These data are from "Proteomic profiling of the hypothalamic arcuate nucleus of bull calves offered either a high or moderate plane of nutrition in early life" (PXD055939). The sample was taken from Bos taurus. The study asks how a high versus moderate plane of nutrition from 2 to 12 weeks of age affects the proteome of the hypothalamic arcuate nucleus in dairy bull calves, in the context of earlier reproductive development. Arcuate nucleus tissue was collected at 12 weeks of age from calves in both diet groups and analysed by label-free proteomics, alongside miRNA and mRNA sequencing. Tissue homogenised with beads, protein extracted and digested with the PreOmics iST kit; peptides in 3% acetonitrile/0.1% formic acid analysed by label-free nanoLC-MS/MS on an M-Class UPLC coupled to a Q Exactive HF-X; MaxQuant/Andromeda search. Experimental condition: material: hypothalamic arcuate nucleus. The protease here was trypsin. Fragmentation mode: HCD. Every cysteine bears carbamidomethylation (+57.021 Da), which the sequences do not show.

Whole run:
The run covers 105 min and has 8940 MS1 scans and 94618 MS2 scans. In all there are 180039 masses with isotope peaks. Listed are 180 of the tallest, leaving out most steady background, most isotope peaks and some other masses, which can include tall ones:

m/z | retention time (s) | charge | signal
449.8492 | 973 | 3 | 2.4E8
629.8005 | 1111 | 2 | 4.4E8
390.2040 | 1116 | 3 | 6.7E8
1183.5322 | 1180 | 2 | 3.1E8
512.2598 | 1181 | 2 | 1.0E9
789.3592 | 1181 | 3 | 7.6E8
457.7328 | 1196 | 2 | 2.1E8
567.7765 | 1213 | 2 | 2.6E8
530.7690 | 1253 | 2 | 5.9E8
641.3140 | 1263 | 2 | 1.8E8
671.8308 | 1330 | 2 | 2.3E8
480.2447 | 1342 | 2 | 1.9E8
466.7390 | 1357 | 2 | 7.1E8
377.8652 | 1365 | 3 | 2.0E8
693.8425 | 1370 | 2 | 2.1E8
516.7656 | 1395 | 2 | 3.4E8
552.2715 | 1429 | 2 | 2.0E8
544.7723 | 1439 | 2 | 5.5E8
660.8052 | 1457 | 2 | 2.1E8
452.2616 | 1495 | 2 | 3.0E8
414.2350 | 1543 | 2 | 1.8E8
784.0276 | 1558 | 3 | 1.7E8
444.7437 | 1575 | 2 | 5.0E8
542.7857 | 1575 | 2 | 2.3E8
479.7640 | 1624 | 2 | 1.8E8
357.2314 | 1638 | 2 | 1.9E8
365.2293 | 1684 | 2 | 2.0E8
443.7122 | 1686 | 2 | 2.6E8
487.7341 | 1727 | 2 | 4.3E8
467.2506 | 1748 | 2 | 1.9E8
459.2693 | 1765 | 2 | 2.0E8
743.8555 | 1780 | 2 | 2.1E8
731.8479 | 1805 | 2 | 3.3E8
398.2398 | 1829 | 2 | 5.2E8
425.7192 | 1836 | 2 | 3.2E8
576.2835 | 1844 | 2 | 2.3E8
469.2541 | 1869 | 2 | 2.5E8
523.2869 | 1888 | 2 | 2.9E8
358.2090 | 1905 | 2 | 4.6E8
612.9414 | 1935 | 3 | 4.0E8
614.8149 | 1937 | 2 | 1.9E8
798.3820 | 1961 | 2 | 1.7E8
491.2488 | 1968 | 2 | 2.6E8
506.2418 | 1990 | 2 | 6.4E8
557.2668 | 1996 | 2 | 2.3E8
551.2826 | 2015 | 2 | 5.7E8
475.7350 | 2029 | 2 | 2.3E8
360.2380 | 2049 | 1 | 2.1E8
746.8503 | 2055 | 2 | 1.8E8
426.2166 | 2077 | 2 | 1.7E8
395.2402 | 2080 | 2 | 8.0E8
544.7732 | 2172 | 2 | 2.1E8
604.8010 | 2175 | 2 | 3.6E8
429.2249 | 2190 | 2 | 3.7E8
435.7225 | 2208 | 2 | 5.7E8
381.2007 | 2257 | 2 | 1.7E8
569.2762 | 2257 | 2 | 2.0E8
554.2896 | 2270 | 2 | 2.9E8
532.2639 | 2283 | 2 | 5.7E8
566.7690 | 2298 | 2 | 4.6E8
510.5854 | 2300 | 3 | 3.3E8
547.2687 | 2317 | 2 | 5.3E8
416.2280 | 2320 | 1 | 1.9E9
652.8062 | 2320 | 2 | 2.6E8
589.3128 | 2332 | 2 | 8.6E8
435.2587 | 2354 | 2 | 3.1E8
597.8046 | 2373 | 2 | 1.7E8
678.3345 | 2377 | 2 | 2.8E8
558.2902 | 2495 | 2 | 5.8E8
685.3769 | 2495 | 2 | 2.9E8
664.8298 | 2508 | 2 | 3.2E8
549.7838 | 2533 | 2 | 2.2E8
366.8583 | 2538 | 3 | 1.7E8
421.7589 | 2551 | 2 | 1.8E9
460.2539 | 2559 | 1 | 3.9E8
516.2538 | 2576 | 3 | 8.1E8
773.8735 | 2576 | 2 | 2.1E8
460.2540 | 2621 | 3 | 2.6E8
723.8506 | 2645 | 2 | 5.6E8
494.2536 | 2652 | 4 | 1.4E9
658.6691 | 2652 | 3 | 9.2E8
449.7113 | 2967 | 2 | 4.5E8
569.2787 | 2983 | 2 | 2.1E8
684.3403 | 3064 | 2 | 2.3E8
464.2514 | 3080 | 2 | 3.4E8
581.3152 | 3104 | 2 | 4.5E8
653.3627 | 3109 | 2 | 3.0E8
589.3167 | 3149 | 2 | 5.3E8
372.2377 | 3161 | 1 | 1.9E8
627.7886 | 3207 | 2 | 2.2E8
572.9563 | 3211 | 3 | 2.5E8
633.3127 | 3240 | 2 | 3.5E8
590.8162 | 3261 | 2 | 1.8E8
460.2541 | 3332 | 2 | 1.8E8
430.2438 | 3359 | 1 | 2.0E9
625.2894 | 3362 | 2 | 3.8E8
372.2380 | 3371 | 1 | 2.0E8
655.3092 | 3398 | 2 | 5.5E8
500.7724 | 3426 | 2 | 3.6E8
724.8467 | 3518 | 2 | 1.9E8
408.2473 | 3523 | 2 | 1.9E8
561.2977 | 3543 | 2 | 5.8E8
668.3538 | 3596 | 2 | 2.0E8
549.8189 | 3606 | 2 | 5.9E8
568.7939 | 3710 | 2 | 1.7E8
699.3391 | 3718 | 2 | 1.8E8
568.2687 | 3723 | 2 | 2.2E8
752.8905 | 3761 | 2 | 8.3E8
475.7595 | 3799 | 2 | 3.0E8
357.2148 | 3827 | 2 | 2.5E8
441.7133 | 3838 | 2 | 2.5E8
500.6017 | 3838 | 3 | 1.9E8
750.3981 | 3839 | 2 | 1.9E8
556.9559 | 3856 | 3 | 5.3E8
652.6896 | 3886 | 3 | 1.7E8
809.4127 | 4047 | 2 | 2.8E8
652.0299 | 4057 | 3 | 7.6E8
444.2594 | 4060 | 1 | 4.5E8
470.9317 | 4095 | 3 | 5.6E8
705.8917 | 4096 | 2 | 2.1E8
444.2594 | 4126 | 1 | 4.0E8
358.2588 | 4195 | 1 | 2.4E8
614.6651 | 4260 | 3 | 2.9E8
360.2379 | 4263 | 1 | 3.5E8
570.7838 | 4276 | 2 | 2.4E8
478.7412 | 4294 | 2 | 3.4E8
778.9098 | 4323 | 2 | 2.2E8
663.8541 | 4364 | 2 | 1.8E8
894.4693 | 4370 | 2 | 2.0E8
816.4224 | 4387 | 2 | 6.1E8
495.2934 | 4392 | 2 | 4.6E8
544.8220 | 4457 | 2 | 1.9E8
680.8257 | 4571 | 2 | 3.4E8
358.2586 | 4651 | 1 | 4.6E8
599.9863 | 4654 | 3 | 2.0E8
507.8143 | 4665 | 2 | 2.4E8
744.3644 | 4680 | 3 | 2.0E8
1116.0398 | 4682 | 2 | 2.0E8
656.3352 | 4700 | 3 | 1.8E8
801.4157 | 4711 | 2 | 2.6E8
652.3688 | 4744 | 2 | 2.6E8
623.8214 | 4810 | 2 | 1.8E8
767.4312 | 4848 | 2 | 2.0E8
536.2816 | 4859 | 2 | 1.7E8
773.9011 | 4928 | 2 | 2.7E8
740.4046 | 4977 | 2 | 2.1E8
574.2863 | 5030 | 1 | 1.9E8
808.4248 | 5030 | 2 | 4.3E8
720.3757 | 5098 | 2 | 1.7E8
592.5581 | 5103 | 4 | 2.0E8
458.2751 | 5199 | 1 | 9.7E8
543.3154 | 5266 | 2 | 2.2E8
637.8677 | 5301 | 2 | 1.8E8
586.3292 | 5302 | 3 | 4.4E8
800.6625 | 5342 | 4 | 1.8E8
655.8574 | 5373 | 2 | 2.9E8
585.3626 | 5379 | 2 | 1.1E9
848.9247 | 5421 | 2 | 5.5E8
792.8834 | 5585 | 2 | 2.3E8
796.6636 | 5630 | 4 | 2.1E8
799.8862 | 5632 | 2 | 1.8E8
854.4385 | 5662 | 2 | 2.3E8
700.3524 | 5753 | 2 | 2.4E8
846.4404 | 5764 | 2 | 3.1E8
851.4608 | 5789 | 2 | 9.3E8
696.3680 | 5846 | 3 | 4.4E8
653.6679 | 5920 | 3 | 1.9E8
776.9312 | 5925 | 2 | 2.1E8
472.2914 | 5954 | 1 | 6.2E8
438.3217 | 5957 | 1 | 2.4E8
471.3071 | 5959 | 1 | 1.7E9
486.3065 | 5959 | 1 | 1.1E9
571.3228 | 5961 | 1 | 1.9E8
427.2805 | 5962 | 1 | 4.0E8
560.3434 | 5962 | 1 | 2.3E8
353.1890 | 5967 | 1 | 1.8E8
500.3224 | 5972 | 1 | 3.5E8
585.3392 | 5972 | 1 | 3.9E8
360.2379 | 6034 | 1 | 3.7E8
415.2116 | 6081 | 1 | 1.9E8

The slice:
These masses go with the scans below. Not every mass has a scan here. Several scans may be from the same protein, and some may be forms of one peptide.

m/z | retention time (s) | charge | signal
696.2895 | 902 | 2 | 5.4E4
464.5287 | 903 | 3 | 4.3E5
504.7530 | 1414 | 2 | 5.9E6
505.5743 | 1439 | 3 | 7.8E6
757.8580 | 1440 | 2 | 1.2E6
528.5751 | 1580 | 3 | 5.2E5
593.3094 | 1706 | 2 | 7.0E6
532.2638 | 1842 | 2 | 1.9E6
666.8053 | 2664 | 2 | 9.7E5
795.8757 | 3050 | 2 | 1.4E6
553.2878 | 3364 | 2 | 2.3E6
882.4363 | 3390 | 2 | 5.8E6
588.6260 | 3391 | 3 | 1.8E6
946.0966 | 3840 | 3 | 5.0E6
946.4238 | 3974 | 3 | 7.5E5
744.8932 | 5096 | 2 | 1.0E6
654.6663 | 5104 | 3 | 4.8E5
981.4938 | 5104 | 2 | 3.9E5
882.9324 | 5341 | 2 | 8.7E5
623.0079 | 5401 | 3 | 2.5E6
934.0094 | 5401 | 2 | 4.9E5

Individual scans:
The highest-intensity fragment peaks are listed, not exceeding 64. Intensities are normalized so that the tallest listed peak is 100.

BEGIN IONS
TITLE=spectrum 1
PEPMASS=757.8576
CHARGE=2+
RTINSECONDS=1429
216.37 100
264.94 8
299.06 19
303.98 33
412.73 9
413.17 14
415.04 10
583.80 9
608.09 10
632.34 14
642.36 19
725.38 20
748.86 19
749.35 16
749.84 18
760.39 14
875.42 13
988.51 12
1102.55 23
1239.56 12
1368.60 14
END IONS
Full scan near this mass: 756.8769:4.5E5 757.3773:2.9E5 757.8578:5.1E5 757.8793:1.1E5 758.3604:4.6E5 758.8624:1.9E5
Proposed peptides:
#1 GPEENLDQAREEK (prob. 99%)
Peak identities: 413.17: b4, 632.34: y5, 748.86: precursor-18^2+, 749.35: precursor-17^2+, 760.39: y6, 875.42: y7, 988.51: y8, 1102.55: y9, 1239.56: b11, 1368.60: b12

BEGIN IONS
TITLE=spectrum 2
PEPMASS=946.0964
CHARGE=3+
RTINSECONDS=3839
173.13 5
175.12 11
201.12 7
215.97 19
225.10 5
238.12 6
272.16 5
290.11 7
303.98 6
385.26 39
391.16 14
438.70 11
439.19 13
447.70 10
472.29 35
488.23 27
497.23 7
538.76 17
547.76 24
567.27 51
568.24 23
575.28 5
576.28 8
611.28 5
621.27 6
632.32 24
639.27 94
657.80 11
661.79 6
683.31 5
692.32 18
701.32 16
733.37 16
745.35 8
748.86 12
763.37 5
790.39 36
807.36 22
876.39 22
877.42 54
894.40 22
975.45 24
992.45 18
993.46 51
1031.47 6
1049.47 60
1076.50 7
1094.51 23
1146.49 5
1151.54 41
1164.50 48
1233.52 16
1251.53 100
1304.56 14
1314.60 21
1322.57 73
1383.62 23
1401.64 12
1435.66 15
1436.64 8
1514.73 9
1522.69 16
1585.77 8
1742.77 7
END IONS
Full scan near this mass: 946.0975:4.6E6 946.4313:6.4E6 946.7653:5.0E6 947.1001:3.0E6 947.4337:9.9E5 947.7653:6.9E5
Proposed peptides:
#1 HSDVEAPASVTGYSLASDGDSGTCSPLR (prob. 99%)
Peak identities: 173.13: VT-28 internal, 175.12: y1, 201.12: VT internal, 225.10: b2, 272.16: SLA internal, 385.26: y3, 438.70: b9-18^2+, 439.19: b4, 447.70: b9^2+, 472.29: y4, 488.23: b10-18^2+, 497.23: b10^2+, 538.76: b11-18^2+, 547.76: b11^2+, 567.27: b12-18^2+, 568.24: b5, 576.28: b12^2+, 611.28: a6, 621.27: b6-18, 632.32: y5, 639.27: b6, 657.80: b13^2+, 661.79: y13^2+, 692.32: b14-18^2+, 701.32: b14^2+, 733.37: y6, 748.86: b15-18^2+, 790.39: y7, 807.36: b8, 876.39: b9-18, 877.42: y8, 894.40: b9, 975.45: b10-18, 992.45: y9, 993.46: b10, 1031.47: y10-18, 1049.47: y10, 1076.50: b11-18, 1094.51: b11, 1146.49: y11-18, 1151.54: b12, 1164.50: y11, 1233.52: y12-18, 1251.53: y12, 1304.56: y13-18, 1314.60: b13, 1322.57: y13, 1383.62: b14-18, 1401.64: b14, 1435.66: y14, 1514.73: b15, 1522.69: y15, 1585.77: b16, 1742.77: y17

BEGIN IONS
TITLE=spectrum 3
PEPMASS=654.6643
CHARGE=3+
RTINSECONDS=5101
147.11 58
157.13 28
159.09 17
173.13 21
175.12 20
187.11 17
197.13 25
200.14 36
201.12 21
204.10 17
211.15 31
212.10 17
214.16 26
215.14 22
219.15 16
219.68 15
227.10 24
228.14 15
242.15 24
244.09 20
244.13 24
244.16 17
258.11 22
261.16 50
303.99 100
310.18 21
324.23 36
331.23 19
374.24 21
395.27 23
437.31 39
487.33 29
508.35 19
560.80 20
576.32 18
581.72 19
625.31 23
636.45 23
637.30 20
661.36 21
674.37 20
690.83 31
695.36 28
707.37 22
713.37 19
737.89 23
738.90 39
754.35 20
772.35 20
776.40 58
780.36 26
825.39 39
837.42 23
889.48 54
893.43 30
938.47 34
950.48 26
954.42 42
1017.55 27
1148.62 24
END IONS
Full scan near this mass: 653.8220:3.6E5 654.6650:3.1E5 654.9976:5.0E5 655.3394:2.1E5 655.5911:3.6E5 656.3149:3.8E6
Proposed peptides:
#1 QLSAQGQMTQLCELINK (prob. 99%)
Peak identities: 147.11: y1, 214.16: a2, 242.15: b2, 244.13: y2-17, 244.16: y4^2+, 261.16: y2, 374.24: y3, 487.33: y4, 625.31: y10^2+, 776.40: y6, 889.48: y7, 1017.55: y8

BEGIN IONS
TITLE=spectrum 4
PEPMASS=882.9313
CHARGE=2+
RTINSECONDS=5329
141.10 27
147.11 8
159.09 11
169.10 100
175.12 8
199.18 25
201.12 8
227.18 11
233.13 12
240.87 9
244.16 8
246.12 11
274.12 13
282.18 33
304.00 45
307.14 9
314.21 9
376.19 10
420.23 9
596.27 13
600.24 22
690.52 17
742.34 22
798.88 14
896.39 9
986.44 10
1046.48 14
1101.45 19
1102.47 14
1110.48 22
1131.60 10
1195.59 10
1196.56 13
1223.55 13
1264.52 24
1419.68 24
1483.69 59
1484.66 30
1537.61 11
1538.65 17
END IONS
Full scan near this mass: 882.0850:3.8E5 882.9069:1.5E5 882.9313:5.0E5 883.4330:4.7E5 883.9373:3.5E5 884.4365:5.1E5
Proposed peptides:
#1 PALPYLDVDM(ox)VDICK (prob. 99%)
Peak identities: 141.10: a2, 147.11: y1, 169.10: b2, 282.18: b3, 307.14: y2, 420.23: y3, 742.34: y12^2+, 798.88: y13^2+, 896.39: y7, 1046.48: y9-64, 1110.48: y9, 1223.55: y10, 1419.68: y12-64, 1483.69: y12

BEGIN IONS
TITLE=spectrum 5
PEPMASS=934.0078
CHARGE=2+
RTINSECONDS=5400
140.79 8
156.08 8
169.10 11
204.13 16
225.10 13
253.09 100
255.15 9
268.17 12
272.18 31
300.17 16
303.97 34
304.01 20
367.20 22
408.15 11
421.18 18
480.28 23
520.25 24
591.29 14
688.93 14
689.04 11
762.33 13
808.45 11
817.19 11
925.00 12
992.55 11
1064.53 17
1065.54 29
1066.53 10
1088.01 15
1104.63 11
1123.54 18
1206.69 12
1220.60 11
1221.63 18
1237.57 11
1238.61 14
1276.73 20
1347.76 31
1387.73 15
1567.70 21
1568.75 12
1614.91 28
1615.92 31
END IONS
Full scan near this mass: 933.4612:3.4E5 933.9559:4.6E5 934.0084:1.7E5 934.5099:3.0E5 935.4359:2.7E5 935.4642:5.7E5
Proposed peptides:
#1 DHPAVAATLNNLAVLYGK (prob. 90%)
Peak identities: 169.10: PA internal, 204.13: y2, 225.10: a2, 253.09: b2, 268.17: PAV internal, 367.20: y3, 421.18: b4, 480.28: y4, 520.25: b5, 591.29: b6, 925.00: precursor-18^2+, 1104.63: y10, 1276.73: y12, 1347.76: y13, 1387.73: b14, 1614.91: y16, 1615.92: y16 isotope

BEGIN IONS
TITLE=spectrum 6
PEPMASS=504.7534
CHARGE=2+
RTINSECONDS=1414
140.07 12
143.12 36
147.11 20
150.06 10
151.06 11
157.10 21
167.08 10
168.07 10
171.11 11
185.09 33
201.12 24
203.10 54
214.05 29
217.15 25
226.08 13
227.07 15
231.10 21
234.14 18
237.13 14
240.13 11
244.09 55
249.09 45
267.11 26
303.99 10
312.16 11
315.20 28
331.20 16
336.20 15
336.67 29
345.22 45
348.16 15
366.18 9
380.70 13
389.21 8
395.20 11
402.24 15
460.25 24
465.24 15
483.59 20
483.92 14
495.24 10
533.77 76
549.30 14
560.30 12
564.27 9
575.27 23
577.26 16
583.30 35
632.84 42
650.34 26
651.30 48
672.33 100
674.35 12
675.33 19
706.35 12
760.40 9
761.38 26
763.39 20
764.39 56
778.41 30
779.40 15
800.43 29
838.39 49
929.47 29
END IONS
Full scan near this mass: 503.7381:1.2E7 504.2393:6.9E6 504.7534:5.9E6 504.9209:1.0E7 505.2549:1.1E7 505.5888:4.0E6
Proposed peptides:
#1 TEQTFSPAK (prob. 99%)
Peak identities: 147.11: y1, 201.12: y2-17, 203.10: a2, 231.10: b2, 315.20: y3, 380.70: y7-18^2+, 402.24: y4, 549.30: y5, 760.40: y7-18, 761.38: y7-17, 778.41: y7
Probably co-isolated: TM(ox)VVHEKPDDLGR/3 at m/z 504.92, with 249.09: b2, 345.22: y3, 348.16: b3, 460.25: y4, 575.27: y5, 672.33: y6, 800.43: y7, 929.47: y8

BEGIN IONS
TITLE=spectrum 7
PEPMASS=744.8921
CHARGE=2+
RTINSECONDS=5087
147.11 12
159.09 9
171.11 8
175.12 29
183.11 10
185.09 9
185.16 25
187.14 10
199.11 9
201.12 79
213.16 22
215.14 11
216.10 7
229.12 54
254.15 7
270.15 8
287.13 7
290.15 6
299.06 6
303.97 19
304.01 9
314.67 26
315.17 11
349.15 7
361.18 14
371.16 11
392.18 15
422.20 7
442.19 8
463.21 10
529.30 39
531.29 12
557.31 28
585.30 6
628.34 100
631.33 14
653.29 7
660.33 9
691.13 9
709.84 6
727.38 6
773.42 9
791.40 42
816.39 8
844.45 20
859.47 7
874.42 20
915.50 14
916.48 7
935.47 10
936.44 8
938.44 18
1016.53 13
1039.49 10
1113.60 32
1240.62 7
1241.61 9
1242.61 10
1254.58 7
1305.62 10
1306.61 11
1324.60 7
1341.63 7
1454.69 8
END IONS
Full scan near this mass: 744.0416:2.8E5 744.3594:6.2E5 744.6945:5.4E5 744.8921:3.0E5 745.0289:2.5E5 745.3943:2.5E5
Proposed peptides:
#1 EVFPTAALMPGVEK (prob. 99%)
Peak identities: 147.11: y1, 201.12: a2, 229.12: b2, 254.15: PGV internal, 270.15: PTA internal, 529.30: y5, 557.31: y11^2+, 660.33: y6, 773.42: y7, 844.45: y8, 915.50: y9, 1113.60: y11
Probably co-isolated: DLYANNVLSGGTTMYPGIADR/3 at m/z 743.36, with 175.12: y1, 290.15: y2, 361.18: y3, 392.18: b3, 531.29: y5, 628.34: y6, 791.40: y7

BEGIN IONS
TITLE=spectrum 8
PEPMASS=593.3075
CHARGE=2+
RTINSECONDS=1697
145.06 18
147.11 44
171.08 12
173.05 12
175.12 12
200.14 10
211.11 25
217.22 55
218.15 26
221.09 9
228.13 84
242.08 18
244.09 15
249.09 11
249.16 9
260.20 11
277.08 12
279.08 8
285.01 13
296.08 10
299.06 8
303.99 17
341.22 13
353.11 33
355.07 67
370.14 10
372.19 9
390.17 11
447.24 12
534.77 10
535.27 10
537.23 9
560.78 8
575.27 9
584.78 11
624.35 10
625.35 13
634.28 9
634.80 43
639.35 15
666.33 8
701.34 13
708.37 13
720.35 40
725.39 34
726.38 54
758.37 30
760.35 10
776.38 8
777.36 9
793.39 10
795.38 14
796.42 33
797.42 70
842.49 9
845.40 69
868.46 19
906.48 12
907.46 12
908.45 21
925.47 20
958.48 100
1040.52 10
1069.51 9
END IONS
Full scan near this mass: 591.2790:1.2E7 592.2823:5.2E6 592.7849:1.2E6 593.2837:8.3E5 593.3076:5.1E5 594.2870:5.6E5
Proposed peptides:
#1 VQLSGPQEAEK (prob. 70%)
Peak identities: 147.11: y1, 200.14: a2, 211.11: b2-17, 228.13: b2, 341.22: b3, 534.77: y10-18^2+, 535.27: y10-18^2+ isotope, 701.34: y6, 758.37: y7, 845.40: y8, 958.48: y9, 1069.51: y10-17

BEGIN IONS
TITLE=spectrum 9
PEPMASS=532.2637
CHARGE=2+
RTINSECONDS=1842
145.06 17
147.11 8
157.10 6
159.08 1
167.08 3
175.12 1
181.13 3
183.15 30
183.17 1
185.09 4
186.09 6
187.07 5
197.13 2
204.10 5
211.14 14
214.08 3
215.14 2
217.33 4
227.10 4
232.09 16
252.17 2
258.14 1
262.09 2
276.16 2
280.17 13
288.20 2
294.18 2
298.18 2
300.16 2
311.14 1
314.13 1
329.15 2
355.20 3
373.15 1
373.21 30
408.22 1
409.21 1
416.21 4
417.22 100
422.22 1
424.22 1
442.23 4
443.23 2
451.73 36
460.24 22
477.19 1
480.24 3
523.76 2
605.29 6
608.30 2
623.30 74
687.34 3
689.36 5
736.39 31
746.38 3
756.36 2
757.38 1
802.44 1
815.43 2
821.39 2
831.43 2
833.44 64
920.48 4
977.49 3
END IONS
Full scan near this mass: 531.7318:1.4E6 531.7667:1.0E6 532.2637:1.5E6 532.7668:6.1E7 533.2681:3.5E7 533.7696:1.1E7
Proposed peptides:
#1 NM(ox)LRQEEK (prob. 55%)
Peak identities: 147.11: y1, 258.14: y2-18, 262.09: b2, 276.16: y2, 689.36: y5, 802.44: y6

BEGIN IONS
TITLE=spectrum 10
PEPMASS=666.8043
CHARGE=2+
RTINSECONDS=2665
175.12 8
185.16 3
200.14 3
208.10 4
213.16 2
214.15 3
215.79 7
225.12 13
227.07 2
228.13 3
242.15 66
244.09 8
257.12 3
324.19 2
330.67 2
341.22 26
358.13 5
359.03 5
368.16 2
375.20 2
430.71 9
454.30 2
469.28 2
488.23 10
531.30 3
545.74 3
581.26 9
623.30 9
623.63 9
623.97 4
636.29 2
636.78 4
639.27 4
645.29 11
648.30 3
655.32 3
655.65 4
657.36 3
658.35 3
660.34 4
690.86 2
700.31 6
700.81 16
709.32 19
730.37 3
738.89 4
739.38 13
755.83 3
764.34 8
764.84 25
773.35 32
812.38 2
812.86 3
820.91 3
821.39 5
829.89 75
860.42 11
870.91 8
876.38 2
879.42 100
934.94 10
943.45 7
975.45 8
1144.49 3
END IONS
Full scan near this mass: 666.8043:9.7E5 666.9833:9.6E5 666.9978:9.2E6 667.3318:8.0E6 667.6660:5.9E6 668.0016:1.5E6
Proposed peptides:
#1 HSDVEAPASVTGY (prob. 50%)
Peak identities: 488.23: b10-18^2+, 639.27: b6, 876.38: b9-18, 975.45: b10-18

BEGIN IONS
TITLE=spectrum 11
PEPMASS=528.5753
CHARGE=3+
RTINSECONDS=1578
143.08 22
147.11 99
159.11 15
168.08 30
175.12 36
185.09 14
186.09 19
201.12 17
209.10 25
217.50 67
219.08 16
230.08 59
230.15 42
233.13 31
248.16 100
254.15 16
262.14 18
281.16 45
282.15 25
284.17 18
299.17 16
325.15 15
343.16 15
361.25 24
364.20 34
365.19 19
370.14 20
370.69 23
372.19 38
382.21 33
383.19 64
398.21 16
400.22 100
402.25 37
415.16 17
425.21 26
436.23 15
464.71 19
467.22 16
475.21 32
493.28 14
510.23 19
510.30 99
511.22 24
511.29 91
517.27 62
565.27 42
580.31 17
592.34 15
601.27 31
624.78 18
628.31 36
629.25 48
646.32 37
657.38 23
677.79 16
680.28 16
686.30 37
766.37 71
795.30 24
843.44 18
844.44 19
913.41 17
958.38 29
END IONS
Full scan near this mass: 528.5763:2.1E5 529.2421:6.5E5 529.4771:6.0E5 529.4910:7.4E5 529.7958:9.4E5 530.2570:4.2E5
Proposed peptides:
#1 AHVQEFGSVDDDHK (prob. 60%)
Peak identities: 147.11: y1, 209.10: b2, 284.17: y2, 436.23: b4, 510.23: y9^2+, 565.27: b5, 629.25: y5

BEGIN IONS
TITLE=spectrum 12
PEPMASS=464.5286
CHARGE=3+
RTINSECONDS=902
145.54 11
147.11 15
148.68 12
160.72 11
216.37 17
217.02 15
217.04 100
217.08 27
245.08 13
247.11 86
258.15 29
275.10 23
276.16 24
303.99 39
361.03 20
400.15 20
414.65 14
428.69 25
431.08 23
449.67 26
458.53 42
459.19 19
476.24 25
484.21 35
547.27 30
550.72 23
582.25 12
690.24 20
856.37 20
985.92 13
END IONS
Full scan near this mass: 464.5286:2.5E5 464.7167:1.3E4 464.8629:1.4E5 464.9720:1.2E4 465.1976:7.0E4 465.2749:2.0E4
Proposed peptides:
#1 QYDEDGHAAEEK (prob. 99%)
Peak identities: 147.11: y1, 217.08: DE-28 internal, 245.08: DE internal, 258.15: y2-18, 275.10: b2-17, 276.16: y2, 414.65: b7-17^2+, 428.69: y8^2+, 449.67: b8-18^2+, 458.53: precursor-18^3+, 476.24: y4, 484.21: y9-18^2+, 547.27: y5, 550.72: y10^2+, 690.24: b6-18, 856.37: y8

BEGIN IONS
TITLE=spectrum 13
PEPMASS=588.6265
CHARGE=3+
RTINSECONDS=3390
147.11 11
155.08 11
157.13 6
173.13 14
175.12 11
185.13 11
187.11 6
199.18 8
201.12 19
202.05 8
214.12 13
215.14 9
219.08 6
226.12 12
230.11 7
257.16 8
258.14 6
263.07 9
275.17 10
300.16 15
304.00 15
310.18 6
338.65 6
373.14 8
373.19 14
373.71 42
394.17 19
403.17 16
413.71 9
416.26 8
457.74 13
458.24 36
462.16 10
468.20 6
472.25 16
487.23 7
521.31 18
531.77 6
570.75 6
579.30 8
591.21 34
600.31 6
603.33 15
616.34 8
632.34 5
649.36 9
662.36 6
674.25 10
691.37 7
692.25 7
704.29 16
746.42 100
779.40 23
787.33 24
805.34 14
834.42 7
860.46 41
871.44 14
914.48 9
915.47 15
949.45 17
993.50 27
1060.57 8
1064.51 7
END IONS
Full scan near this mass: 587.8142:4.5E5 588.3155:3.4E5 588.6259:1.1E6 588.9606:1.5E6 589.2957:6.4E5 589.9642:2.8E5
Proposed peptides:
#1 AM(ox)DQEITVNPQFVQK (prob. 99%)
Peak identities: 147.11: y1, 155.08: b2-64, 219.08: b2, 257.16: y2-18, 258.14: y2-17, 275.17: y2, 373.14: DQE internal, 373.19: PQF internal, 373.71: y6^2+, 462.16: b4, 472.25: PQFV internal, 487.23: NPQF internal, 521.31: y4, 591.21: b5, 600.31: PQFVQ internal, 632.34: y5-17, 649.36: y5, 704.29: b6, 746.42: y6, 787.33: b7-18, 805.34: b7, 860.46: y7, 1060.57: y9
Probably co-isolated: LADVYQAELR/2 at m/z 589.31, with 175.12: y1, 185.13: b2, 300.16: b3, 616.34: y5, 779.40: y6, 993.50: y8

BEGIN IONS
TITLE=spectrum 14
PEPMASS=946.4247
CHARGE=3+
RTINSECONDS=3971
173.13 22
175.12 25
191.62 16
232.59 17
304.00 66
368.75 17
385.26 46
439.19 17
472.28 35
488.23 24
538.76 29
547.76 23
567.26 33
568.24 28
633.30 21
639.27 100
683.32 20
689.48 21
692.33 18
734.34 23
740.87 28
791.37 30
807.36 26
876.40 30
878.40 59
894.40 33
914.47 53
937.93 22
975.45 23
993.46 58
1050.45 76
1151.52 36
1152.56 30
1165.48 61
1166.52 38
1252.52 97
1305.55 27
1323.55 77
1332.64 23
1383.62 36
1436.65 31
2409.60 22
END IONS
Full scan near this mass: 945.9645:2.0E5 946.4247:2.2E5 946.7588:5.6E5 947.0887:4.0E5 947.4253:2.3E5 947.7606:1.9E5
Proposed peptides: unidentified

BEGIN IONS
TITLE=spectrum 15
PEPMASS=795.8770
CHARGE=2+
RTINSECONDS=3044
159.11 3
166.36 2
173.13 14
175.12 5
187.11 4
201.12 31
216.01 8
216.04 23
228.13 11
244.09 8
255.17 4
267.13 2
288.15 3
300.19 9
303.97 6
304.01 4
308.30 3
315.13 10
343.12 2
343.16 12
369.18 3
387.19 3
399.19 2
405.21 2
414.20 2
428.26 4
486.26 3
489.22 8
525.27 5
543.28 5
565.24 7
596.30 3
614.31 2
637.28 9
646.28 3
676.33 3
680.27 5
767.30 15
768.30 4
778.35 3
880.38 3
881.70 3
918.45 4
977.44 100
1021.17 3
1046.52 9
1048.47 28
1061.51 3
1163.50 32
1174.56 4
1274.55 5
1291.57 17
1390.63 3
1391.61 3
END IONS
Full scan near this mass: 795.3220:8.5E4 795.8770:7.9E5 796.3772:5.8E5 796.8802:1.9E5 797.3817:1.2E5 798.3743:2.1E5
Proposed peptides:
#1 SLVQDAPLSDCTER (prob. 99%)
Peak identities: 173.13: a2, 175.12: y1, 201.12: b2, 228.13: VQ internal, 244.09: QD internal, 300.19: b3, 315.13: QDA internal, 343.16: VQD internal, 405.21: y3, 414.20: VQDA internal, 428.26: b4, 489.22: y8^2+, 525.27: b5-18, 543.28: b5, 565.24: y4, 596.30: b6-18, 614.31: b6, 637.28: y11-18^2+, 646.28: y11^2+, 680.27: y5, 767.30: y6, 880.38: y7, 977.44: y8, 1048.47: y9, 1163.50: y10, 1274.55: y11-17, 1291.57: y11, 1390.63: y12

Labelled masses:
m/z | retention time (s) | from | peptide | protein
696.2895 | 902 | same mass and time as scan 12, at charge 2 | QYDEDGHAAEEK | KLC4
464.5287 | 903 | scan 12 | QYDEDGHAAEEK | KLC4
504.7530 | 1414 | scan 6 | TEQTFSPAK | ADD1
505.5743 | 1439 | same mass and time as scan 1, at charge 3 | GPEENLDQAREEK | ADD1
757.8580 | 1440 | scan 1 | GPEENLDQAREEK | ADD1
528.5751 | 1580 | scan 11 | AHVQEFGSVDDDHK (uncertain) | KLC4, if the peptide is right
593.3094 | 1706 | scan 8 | VQLSGPQEAEK (uncertain) | COPS3, if the peptide is right
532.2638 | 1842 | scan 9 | NM(ox)LRQEEK (uncertain) | ARHGEF11, if the peptide is right
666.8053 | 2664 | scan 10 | HSDVEAPASVTGY (only a guess) | ADD1, if the peptide is right
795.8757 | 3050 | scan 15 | SLVQDAPLSDCTER | ADD1
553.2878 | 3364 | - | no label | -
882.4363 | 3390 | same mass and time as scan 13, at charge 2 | AM(ox)DQEITVNPQFVQK | COPS3
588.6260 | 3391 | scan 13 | AM(ox)DQEITVNPQFVQK | COPS3
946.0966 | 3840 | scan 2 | HSDVEAPASVTGYSLASDGDSGTCSPLR | ADD1
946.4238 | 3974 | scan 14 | no label | -
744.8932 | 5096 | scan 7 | EVFPTAALMPGVEK | PUDP
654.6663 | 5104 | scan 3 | QLSAQGQMTQLCELINK | COPS3
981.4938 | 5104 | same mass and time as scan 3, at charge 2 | QLSAQGQMTQLCELINK | COPS3
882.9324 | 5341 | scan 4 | PALPYLDVDM(ox)VDICK | COPS3
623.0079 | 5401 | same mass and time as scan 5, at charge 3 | DHPAVAATLNNLAVLYGK | KLC4
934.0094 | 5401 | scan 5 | DHPAVAATLNNLAVLYGK | KLC4

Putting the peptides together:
- Scans 1, 2, 6 and 15: 4 peptides of Alpha-adducin (ADD1, A0A3Q1MTX3). These scans cover residues 407-434, 532-545, 552-560 and 616-628 of its 769 residues. Scan 10 may belong here too.
- Scans 3, 4 and 13: 3 peptides of COP9 signalosome complex subunit 3 (COPS3, A6H7B5). These scans cover residues 14-30, 157-171 and 392-406 of its 423 residues. Scan 8 may belong here too.
- Scans 5 and 12: 2 peptides of Kinesin light chain 4 (KLC4, Q2HJJ0). These scans cover residues 155-166 and 287-304 of its 616 residues. Scan 11 may belong here too.